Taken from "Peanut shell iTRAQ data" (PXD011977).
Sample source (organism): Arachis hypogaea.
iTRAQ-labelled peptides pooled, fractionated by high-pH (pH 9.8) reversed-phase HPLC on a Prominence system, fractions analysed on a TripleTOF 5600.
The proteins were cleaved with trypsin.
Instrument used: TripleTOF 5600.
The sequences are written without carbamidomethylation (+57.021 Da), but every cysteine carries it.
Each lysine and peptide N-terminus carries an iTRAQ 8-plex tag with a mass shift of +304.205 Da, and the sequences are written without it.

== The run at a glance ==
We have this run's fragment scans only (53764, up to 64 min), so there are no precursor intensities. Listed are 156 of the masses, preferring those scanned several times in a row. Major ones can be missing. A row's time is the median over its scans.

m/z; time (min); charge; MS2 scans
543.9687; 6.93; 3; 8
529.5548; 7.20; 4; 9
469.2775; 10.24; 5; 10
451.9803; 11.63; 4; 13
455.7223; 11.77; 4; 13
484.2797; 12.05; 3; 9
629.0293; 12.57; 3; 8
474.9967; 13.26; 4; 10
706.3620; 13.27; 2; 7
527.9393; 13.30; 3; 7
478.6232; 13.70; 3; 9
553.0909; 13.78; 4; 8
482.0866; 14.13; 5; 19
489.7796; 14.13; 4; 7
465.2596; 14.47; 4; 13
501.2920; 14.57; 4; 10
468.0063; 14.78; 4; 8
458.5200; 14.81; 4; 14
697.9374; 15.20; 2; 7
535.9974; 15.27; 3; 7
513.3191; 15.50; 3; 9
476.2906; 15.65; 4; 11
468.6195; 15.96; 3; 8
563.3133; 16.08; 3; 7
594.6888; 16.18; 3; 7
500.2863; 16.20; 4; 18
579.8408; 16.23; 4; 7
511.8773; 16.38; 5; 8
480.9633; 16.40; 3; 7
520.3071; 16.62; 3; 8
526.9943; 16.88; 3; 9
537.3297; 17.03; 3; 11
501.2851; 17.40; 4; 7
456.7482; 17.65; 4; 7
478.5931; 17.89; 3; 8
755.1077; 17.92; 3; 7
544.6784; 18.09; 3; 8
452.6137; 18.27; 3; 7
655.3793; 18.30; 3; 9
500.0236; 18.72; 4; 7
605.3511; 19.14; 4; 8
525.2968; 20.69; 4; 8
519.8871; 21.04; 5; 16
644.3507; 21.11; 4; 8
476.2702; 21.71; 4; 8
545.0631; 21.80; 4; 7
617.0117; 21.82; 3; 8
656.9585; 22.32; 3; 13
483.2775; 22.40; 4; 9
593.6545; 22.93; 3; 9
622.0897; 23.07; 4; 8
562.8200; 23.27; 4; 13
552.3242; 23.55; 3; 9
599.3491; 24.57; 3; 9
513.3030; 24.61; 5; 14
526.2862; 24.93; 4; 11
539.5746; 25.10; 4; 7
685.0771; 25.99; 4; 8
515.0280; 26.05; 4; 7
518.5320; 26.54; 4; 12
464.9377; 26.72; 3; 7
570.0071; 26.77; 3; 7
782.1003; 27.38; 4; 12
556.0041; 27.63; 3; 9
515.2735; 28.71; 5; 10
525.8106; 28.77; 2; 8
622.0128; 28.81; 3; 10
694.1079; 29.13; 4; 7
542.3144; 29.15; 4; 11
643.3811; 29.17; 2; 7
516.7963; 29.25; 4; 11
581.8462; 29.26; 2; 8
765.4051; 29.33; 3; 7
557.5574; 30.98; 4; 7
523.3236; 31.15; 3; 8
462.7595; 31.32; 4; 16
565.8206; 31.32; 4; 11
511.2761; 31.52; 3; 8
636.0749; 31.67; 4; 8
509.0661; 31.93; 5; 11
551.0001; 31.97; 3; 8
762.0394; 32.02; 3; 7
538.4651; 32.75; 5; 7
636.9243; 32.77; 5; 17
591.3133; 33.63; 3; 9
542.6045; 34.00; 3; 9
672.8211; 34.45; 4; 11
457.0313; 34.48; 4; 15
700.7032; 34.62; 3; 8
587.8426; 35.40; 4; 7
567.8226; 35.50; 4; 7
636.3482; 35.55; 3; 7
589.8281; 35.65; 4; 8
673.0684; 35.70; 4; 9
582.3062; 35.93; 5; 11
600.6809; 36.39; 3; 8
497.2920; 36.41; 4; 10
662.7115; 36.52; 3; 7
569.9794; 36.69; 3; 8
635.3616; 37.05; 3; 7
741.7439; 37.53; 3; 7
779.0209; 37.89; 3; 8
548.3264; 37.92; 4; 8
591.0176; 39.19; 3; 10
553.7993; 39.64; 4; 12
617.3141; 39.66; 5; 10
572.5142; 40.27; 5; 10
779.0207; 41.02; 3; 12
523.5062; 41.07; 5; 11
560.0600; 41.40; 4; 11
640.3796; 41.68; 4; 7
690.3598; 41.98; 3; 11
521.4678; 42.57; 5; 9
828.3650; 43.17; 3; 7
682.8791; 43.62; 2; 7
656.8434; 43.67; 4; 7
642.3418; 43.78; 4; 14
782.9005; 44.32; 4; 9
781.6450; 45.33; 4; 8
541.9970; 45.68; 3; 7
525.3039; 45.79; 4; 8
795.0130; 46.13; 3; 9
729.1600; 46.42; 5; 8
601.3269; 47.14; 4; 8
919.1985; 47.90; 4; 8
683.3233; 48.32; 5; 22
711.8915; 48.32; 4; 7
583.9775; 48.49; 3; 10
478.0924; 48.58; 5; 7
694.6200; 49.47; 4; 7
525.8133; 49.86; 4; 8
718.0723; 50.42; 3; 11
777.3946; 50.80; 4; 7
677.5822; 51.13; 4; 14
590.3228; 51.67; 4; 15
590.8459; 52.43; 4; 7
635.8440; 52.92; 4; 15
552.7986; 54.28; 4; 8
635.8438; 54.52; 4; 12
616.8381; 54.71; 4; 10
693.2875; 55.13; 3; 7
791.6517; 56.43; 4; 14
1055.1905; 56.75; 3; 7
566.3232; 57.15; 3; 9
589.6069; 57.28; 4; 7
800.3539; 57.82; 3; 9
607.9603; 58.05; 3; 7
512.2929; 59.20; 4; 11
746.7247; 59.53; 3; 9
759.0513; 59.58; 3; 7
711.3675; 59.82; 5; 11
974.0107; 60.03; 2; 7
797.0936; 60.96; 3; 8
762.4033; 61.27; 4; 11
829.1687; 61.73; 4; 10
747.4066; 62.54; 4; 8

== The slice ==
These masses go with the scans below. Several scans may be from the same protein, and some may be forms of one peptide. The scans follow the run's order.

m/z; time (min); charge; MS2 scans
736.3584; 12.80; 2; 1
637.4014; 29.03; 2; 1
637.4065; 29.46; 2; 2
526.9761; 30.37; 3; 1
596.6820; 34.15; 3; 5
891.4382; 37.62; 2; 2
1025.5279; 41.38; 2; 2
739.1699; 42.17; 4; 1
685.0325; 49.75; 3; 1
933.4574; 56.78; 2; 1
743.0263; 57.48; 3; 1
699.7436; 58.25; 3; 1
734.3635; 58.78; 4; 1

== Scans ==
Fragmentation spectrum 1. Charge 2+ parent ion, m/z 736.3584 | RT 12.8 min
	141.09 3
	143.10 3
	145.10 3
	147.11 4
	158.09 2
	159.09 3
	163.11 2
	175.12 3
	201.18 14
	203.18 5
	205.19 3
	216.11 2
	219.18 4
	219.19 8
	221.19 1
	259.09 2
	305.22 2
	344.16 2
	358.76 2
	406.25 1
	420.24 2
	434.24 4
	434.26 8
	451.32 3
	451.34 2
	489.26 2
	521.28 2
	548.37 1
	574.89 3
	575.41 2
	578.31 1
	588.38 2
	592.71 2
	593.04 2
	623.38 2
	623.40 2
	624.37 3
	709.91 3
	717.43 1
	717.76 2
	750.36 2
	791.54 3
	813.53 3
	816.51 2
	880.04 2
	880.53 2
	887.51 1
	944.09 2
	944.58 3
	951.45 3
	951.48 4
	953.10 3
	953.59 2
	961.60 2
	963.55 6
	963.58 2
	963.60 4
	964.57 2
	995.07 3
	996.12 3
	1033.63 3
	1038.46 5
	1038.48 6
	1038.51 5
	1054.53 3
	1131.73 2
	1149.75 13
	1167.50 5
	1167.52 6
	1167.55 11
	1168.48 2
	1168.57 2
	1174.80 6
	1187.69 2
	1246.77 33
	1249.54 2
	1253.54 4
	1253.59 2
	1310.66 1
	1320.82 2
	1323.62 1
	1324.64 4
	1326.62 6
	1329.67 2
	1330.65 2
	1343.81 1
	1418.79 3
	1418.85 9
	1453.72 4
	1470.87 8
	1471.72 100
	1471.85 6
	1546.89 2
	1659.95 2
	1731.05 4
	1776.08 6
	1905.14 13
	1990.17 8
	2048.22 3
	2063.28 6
Ions assigned:
158.09	y1-NH3
175.12	y1
305.22	whole tag
406.25	a1
434.26	b1
489.26	y4
521.28	b2
578.31	b3
750.36	y7
951.45	y10
1038.48	y11
1054.53	b9
1471.72	precursor
Putative peptide: ESGGSGFGAGWR 90%
From: Uncharacterized protein (Ahy_A01g003973, A0A445EUR3)

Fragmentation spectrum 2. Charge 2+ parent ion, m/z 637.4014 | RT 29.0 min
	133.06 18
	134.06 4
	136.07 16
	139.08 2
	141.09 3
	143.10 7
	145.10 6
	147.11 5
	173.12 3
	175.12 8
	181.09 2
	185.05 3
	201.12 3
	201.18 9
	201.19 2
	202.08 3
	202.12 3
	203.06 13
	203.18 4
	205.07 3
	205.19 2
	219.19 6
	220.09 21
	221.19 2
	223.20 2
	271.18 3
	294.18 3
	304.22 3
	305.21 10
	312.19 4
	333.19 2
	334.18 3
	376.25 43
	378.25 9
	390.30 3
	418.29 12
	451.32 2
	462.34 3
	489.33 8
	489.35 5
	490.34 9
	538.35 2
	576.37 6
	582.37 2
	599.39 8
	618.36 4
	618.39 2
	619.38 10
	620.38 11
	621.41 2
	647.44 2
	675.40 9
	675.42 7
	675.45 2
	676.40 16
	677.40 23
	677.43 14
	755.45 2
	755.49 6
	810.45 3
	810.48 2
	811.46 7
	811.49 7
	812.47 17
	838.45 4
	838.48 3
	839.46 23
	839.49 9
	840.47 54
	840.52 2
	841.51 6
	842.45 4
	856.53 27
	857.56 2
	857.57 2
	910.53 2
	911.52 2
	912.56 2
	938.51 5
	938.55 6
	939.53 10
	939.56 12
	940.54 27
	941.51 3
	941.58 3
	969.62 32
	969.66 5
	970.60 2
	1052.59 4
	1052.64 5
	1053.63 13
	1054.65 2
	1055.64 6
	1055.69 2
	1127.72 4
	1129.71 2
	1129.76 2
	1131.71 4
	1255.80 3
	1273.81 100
Ions assigned:
271.18	y2-NH3
378.25	y7++
390.30	a1
418.29	b1
576.37	b3
582.37	y5-NH3
599.39	y5
647.44	a4
675.45	b4
755.49	y7
839.49	y8-NH3
856.53	y8
Putative peptide: LTGVPTLIR 90%
From: Thioredoxin-like protein Clot (Ahy_A07g036163, A0A444Y1T0)

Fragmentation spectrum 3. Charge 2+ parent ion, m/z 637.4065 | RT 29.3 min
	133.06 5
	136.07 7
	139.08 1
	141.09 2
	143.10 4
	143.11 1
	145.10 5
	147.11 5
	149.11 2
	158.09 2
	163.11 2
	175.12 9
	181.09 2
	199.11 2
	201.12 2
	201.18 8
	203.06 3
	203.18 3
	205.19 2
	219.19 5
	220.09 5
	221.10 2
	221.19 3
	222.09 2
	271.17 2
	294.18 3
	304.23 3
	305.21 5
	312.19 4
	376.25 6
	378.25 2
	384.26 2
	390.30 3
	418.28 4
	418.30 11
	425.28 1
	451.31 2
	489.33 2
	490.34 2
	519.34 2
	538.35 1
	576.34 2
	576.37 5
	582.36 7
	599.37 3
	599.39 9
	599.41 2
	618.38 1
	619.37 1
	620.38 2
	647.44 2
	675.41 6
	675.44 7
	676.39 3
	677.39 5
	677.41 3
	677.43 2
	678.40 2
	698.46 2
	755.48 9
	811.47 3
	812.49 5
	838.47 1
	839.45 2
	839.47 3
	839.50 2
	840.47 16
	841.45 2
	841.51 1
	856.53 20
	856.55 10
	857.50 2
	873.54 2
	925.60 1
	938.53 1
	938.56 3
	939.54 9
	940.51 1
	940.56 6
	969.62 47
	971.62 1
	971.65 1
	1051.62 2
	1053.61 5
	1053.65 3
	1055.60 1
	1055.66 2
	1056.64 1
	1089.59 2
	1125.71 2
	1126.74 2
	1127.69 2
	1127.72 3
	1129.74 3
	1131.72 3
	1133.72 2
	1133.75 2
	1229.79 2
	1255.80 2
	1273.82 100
Same precursor as scan 2 and at about the same time. The peaks in common include that scan's b1, b3, b4, y5, y7, y7++ and y8.
Ions assigned:
158.09	y1-NH3
175.12	y1
271.17	y2-NH3
378.25	y7++
384.26	y3-NH3
418.30	b1
576.37	b3
582.36	y5-NH3
599.39	y5
647.44	a4
675.44	b4
698.46	y6
755.48	y7
839.50	y8-NH3
856.53	y8
873.54	b6
1273.82	precursor
Putative peptide: LTGVPTLIR 99%
From: Thioredoxin-like protein Clot (Ahy_A07g036163, A0A444Y1T0)

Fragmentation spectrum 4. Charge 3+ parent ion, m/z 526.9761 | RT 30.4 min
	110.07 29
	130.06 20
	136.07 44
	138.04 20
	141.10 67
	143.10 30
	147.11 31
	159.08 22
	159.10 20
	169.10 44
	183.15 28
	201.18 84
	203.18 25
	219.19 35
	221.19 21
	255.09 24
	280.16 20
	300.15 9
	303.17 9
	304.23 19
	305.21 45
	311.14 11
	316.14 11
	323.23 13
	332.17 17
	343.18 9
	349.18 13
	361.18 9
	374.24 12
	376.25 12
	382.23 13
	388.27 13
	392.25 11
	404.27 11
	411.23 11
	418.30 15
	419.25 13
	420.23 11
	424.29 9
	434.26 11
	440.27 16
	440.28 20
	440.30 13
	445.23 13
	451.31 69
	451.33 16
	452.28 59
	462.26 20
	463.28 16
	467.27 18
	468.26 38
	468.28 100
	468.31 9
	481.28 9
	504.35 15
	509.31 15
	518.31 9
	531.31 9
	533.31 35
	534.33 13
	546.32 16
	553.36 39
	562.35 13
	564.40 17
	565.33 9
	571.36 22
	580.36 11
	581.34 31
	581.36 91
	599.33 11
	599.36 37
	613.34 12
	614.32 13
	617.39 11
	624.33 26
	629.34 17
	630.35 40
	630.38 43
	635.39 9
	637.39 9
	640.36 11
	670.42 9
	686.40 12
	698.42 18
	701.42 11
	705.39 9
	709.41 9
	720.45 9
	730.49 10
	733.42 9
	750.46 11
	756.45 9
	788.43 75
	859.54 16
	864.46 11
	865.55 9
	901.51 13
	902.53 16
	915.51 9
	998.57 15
Ions assigned:
349.18	y3
440.28	a1
445.23	y4-NH3
462.26	y4
468.28	b1
533.31	y5
553.36	a2
581.36	b2
630.35	y6
788.43	y8
901.51	y9
998.57	y10
Putative peptide: YLPISAPALSSR 99%
From: Conserved oligomeric Golgi complex subunit 1 (Ahy_A09g042628, A0A445BGF8)

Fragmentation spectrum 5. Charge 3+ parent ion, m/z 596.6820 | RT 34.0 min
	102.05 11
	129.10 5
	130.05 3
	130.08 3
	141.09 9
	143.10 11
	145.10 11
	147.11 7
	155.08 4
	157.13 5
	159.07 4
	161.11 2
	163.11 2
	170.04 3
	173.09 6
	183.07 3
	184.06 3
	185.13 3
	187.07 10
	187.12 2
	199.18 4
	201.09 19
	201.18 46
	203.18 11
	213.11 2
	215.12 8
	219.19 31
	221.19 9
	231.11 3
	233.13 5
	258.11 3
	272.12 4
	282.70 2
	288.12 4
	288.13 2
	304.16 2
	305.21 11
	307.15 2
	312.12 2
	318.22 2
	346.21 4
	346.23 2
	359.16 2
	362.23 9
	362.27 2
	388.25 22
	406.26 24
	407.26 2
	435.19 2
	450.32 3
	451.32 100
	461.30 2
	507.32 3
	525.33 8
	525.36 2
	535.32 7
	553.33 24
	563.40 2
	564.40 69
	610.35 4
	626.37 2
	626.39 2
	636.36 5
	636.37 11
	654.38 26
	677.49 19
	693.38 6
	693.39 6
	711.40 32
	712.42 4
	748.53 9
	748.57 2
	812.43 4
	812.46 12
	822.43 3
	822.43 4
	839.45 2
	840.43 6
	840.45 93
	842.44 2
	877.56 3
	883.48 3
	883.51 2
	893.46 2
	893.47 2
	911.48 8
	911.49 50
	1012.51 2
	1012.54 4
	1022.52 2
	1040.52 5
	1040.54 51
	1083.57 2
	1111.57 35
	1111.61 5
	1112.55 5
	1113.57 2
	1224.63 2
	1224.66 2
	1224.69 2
Ions assigned:
201.09	internal EA
272.12	internal AEA
282.70	y2++
288.12	internal TGE
305.21	whole tag
359.16	internal TGEA
406.26	b1
451.32	y1
525.33	a2
535.32	b2-H2O
553.33	b2
564.40	y2
626.37	a3
636.37	b3-H2O
654.38	b3
677.49	y3
693.39	b4-H2O
711.40	b4
748.53	y4
822.43	b5-H2O
840.45	b5
877.56	y5
883.48	a6
893.47	b6-H2O
911.48	b6
1022.52	b7-H2O
1040.52	b7
1111.57	b8
1224.63	b9
Putative peptide: TFTGEAEALLK 99%
From: ATP synthase subunit alpha, chloroplastic (atpA, A0A191UJ70)

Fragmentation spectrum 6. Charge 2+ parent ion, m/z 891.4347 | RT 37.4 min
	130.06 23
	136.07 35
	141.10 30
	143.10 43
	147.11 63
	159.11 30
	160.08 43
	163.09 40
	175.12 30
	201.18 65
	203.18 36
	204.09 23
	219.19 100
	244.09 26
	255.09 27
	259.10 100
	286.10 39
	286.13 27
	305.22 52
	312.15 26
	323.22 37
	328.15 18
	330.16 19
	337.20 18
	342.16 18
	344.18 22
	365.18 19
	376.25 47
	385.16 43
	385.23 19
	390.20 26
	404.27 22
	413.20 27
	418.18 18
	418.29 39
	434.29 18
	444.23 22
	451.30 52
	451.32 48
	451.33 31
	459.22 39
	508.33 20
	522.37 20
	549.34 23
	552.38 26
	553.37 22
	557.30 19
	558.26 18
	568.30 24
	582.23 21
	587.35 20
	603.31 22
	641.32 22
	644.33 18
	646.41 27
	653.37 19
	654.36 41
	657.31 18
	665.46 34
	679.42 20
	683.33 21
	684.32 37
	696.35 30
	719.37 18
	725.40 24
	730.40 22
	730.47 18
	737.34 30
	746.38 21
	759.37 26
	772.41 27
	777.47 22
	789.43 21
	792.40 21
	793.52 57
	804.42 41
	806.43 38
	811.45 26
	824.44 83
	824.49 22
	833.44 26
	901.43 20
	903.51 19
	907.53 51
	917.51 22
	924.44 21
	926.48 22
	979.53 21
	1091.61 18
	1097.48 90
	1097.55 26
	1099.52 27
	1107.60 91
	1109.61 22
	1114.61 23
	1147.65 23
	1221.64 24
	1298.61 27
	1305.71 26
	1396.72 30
Ions assigned: none
Putative peptide: not identified

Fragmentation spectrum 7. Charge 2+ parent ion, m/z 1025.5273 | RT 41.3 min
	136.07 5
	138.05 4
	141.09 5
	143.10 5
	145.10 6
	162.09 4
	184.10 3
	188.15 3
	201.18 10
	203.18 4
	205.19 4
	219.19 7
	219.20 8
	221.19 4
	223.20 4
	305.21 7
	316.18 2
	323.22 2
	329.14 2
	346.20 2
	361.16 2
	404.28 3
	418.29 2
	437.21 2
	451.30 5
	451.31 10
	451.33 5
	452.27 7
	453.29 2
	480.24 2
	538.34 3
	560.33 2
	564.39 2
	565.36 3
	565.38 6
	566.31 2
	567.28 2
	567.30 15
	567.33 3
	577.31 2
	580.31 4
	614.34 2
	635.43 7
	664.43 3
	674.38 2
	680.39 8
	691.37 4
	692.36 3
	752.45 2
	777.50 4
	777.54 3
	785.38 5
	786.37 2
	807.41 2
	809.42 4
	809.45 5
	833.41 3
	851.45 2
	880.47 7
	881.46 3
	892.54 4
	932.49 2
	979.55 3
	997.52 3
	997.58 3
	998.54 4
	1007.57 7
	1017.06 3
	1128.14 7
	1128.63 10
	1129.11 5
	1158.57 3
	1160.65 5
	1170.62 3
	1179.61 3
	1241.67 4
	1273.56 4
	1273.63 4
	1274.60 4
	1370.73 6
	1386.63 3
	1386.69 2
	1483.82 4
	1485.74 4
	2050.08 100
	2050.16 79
Ions assigned:
451.31	y1
565.36	y2
567.30	b2
577.31	y7-NH3++
664.43	y3
680.39	b3
809.45	b4
880.47	b5
892.54	y5
1007.57	y6
1158.57	b7
1170.62	y7
1241.67	y8
1370.73	y9
1386.69	b9
1483.82	y10
1485.74	b10
Putative peptide: FDLEAYDDLVNK 99%
From: 4-hydroxy-tetrahydrodipicolinate synthase (Ahy_A02g005312, A0A445E6E9)

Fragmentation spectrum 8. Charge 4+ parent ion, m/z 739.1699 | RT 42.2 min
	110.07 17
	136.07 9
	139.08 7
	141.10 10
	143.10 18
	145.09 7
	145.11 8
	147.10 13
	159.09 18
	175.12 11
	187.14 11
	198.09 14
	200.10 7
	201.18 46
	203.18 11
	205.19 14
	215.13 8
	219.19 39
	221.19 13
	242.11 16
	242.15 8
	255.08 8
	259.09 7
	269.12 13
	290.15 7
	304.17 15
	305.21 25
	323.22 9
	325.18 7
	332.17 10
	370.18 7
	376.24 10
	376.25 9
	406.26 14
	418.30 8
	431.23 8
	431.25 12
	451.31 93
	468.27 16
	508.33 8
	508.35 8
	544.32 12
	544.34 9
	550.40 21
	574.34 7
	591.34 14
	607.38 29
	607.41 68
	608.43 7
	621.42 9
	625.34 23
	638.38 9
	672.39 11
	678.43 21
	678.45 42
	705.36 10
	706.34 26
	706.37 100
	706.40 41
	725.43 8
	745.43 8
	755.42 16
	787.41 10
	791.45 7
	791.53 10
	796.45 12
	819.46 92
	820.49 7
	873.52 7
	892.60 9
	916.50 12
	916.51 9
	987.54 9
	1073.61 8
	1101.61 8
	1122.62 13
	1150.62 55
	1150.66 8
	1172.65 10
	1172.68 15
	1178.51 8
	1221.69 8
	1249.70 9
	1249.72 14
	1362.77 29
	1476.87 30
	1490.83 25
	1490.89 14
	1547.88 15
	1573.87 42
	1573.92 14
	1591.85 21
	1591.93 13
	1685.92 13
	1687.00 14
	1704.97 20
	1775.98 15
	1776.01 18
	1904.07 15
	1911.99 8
Ions assigned:
406.26	b1
451.31	y1
550.40	y2
591.34	b3
607.41	y3
625.34	b9++
672.39	internal PPHVIQ
678.45	y4
706.37	b4
791.53	y5
796.45	b12++
819.46	b5
916.51	b6
987.54	b16-NH3++
1122.62	a8
1150.62	b8
1221.69	a9
1249.70	b9
1249.72	y10
1362.77	b10
1490.83	b11
1573.87	b12-H2O
1573.92	y13-H2O
1591.85	b12
1591.93	y13
1687.00	y14-H2O
1704.97	b13
1776.01	b14
1904.07	b15
Putative peptide: TGQDIPPHVIQTLAQSATLAGVK 99%
From: 4-hydroxy-tetrahydrodipicolinate synthase (Ahy_A02g005312, A0A445E6E9)

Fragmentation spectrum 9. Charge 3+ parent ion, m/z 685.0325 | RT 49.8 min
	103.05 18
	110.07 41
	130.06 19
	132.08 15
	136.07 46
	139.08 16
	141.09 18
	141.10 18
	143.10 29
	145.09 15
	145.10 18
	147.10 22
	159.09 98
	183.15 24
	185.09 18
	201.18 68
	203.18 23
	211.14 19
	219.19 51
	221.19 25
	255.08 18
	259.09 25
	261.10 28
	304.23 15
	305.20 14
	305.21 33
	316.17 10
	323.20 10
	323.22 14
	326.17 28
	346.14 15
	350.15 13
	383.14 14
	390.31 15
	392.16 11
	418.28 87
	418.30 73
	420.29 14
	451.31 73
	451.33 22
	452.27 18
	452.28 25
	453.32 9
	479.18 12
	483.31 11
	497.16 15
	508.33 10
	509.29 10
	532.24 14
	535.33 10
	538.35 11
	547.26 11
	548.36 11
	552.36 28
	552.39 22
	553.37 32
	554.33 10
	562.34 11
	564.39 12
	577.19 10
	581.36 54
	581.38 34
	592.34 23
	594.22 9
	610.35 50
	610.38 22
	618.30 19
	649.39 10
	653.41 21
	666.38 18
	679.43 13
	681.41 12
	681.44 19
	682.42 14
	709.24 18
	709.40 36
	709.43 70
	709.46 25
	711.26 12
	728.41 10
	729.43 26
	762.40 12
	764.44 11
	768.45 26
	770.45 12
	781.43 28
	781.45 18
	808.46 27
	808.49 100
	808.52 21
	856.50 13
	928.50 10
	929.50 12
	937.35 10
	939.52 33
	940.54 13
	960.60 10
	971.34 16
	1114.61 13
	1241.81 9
Ions assigned:
451.31	y1
452.28	b1
535.33	y2-NH3
552.36	y2
592.34	b3-H2O
610.35	b3
649.39	y3-NH3
709.43	b4
781.43	y4
808.49	b5
928.50	y5
939.52	b6
1114.61	y6
Putative peptide: FTGVVMWFN[+0.9840]NTK 60%; else FTGVVMWFNN[+0.9840]TK 40%
From: Uncharacterized protein (Ahy_A01g003973, A0A445EUR3)

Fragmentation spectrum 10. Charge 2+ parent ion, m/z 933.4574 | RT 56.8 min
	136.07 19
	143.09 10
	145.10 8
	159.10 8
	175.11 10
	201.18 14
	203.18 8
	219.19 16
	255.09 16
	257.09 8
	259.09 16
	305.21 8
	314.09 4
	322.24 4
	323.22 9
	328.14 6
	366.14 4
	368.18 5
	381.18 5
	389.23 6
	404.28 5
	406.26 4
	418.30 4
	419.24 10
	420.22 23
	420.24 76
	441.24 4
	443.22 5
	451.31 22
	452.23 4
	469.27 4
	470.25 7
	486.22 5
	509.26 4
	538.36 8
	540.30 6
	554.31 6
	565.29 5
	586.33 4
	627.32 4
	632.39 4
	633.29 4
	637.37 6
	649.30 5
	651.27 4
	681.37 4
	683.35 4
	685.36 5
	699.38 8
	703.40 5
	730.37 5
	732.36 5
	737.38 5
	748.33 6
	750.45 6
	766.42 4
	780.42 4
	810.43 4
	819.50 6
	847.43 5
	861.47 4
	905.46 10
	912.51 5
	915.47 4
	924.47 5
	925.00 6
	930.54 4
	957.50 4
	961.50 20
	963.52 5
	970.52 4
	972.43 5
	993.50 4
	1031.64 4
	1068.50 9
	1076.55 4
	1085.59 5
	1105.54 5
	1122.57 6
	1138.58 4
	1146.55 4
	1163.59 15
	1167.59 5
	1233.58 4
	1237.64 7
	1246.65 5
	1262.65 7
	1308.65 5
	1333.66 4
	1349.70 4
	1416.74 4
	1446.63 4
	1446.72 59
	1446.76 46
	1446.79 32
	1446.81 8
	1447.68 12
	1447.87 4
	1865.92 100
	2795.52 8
Ions assigned:
420.24	b1
452.23	y3-NH3
486.22	internal PSVSD
703.40	b4
905.46	b6
924.47	precursor-H2O++
961.50	y7
1068.50	b7
1146.55	y9-NH3
1167.59	b8
1262.65	y10
1446.72	y12
Putative peptide: DPSVSDYVVMFFR 99%
From: Ubiquitin thioesterase (Ahy_A10g050997, A0A445BB38)

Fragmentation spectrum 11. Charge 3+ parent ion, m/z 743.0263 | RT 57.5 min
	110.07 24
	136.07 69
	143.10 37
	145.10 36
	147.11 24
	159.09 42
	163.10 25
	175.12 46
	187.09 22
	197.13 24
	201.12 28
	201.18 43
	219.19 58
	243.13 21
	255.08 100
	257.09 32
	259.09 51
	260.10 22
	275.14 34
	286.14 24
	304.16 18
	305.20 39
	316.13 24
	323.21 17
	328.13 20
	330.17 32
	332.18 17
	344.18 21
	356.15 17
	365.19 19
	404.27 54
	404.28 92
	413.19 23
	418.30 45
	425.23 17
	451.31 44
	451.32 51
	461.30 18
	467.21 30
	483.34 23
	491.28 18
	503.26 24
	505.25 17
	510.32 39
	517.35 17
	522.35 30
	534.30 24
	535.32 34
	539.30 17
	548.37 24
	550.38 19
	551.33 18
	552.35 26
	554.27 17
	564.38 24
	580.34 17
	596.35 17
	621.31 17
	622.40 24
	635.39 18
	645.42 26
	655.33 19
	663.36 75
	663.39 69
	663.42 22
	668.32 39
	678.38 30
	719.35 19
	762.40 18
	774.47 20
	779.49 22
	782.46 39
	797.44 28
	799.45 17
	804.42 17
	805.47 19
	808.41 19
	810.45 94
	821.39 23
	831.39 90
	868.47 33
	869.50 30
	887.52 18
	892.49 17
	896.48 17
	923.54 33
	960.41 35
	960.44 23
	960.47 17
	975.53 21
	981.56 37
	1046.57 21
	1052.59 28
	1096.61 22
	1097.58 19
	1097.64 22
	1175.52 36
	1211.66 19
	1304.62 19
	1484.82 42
Ions assigned:
136.07	imm Y
175.12	y1
330.17	internal LES
404.28	b1
535.32	b2
554.27	y4
635.39	a3
663.39	b3
668.32	y5
810.45	b4
831.39	y6
923.54	b5
960.41	y7
1052.59	b6
1175.52	y9
Putative peptide: VMQFLESQEYNMFTR 99%
From: ArsA/GET3 Anion-transporting ATPase-like domain-containing protein (Ahy_B09g098931, A0A444XSM9)

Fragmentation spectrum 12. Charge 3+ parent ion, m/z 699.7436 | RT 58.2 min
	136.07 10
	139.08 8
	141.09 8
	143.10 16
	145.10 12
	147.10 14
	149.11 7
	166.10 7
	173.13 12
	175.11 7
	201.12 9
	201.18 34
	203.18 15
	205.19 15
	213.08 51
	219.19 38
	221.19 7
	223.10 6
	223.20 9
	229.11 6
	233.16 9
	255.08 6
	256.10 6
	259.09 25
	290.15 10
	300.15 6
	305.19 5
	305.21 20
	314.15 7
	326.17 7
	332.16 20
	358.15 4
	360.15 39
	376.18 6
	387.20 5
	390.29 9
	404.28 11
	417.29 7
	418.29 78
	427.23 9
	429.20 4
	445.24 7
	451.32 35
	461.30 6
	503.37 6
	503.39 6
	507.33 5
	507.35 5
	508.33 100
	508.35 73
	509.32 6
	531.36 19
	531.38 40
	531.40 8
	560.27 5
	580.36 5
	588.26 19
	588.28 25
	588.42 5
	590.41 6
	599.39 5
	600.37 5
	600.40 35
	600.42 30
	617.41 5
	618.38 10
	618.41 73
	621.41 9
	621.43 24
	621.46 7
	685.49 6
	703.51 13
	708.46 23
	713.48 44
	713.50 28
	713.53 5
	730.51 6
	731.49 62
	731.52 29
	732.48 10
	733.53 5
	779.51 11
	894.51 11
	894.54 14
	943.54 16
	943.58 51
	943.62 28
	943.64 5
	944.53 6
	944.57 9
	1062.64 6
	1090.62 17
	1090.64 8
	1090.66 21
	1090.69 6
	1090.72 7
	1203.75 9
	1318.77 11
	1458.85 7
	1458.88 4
Ions assigned:
300.15	internal LDA
326.17	internal LPD
360.15	internal PDF
418.29	b1
451.32	y1
503.39	a2
508.35	y2
531.38	b2
590.41	a3
600.40	b3-H2O
618.41	b3
621.43	y3
703.51	a4
708.46	y4
713.48	b4-H2O
731.49	b4
894.51	y6
943.58	b6
1090.64	b7
1203.75	b8
1318.77	b9
Putative peptide: LLSLPDFLDASIGK 99%
From: ArsA/GET3 Anion-transporting ATPase-like domain-containing protein (Ahy_B09g098931, A0A444XSM9)

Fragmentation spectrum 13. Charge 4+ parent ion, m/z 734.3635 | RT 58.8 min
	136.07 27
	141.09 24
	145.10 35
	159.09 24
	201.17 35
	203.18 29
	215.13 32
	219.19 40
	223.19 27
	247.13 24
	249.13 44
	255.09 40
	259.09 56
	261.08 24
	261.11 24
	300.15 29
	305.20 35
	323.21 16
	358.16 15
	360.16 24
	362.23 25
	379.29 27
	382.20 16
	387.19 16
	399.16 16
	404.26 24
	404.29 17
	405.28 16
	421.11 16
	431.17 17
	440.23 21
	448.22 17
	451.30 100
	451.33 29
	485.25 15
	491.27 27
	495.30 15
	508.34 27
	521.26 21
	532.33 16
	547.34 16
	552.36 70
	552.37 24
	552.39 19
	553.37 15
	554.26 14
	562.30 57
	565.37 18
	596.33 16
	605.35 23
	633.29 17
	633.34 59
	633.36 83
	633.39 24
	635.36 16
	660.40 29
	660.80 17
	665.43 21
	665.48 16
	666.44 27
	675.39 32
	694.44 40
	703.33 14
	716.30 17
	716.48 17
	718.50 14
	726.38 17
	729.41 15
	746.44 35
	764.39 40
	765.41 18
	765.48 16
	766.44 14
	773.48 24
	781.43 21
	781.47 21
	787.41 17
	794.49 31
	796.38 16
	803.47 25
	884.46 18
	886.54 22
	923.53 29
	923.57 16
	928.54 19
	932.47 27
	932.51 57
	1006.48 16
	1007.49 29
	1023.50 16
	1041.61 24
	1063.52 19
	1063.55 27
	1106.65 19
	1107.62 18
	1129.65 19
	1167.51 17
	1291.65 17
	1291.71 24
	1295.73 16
Ions assigned:
491.27	b2
552.37	y2
633.36	b4
764.39	b5
794.49	y4
884.46	y13++
923.53	y5
1007.49	b7
1167.51	b8
Putative peptide: DAAAMQDCMEVLADSVEELTK 90%
From: pectinesterase (Ahy_A03g015908, A0A445E1U0)
Probably co-isolated: EIQAGEMVEFASGVK (3+), giving b2 547.34, b3 675.39, y4 694.44, b4 746.44, y5 765.48, b9 1291.65

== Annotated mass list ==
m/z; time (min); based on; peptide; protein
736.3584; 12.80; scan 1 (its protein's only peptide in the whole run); ESGGSGFGAGWR; Uncharacterized protein (A0A445EUR3) (rests on one peptide)
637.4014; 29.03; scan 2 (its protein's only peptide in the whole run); LTGVPTLIR; Thioredoxin-like protein Clot (A0A444Y1T0) (rests on one peptide)
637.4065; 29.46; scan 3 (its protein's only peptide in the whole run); LTGVPTLIR; Thioredoxin-like protein Clot (A0A444Y1T0) (rests on one peptide)
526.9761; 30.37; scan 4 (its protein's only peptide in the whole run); YLPISAPALSSR; Conserved oligomeric Golgi complex subunit 1 (A0A445BGF8) (rests on one peptide)
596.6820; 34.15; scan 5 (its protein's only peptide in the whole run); TFTGEAEALLK; atpA (rests on one peptide)
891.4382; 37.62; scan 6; unlabelled; -
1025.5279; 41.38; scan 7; FDLEAYDDLVNK; 4-hydroxy-tetrahydrodipicolinate synthase (A0A445E6E9)
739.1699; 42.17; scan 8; TGQDIPPHVIQTLAQSATLAGVK; 4-hydroxy-tetrahydrodipicolinate synthase (A0A445E6E9)
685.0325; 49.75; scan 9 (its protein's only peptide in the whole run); FTGVVMWFN[+0.9840]NTK (site uncertain); Uncharacterized protein (A0A445EUR3) (rests on one peptide)
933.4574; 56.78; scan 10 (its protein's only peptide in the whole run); DPSVSDYVVMFFR; Ubiquitin thioesterase (A0A445BB38) (rests on one peptide)
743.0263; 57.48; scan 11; VMQFLESQEYNMFTR; ArsA/GET3 Anion-transporting ATPase-like domain-containing protein (A0A444XSM9)
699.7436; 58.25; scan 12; LLSLPDFLDASIGK; ArsA/GET3 Anion-transporting ATPase-like domain-containing protein (A0A444XSM9)
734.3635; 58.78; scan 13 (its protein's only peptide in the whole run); DAAAMQDCMEVLADSVEELTK; pectinesterase (A0A445E1U0) (rests on one peptide)

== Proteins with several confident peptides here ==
- Scans 1 and 9: 2 peptides of Uncharacterized protein (Ahy_A01g003973, A0A445EUR3). These scans cover residues 6-17 and 83-94 of its 269 residues.
- Scans 7 and 8: 2 peptides of 4-hydroxy-tetrahydrodipicolinate synthase (Ahy_A02g005312, A0A445E6E9). These scans cover residues 86-97 and 204-226 of its 369 residues.
- Scans 11 and 12: 2 peptides of ArsA/GET3 Anion-transporting ATPase-like domain-containing protein (Ahy_B09g098931, A0A444XSM9). These scans cover residues 218-232 and 246-259 of its 439 residues.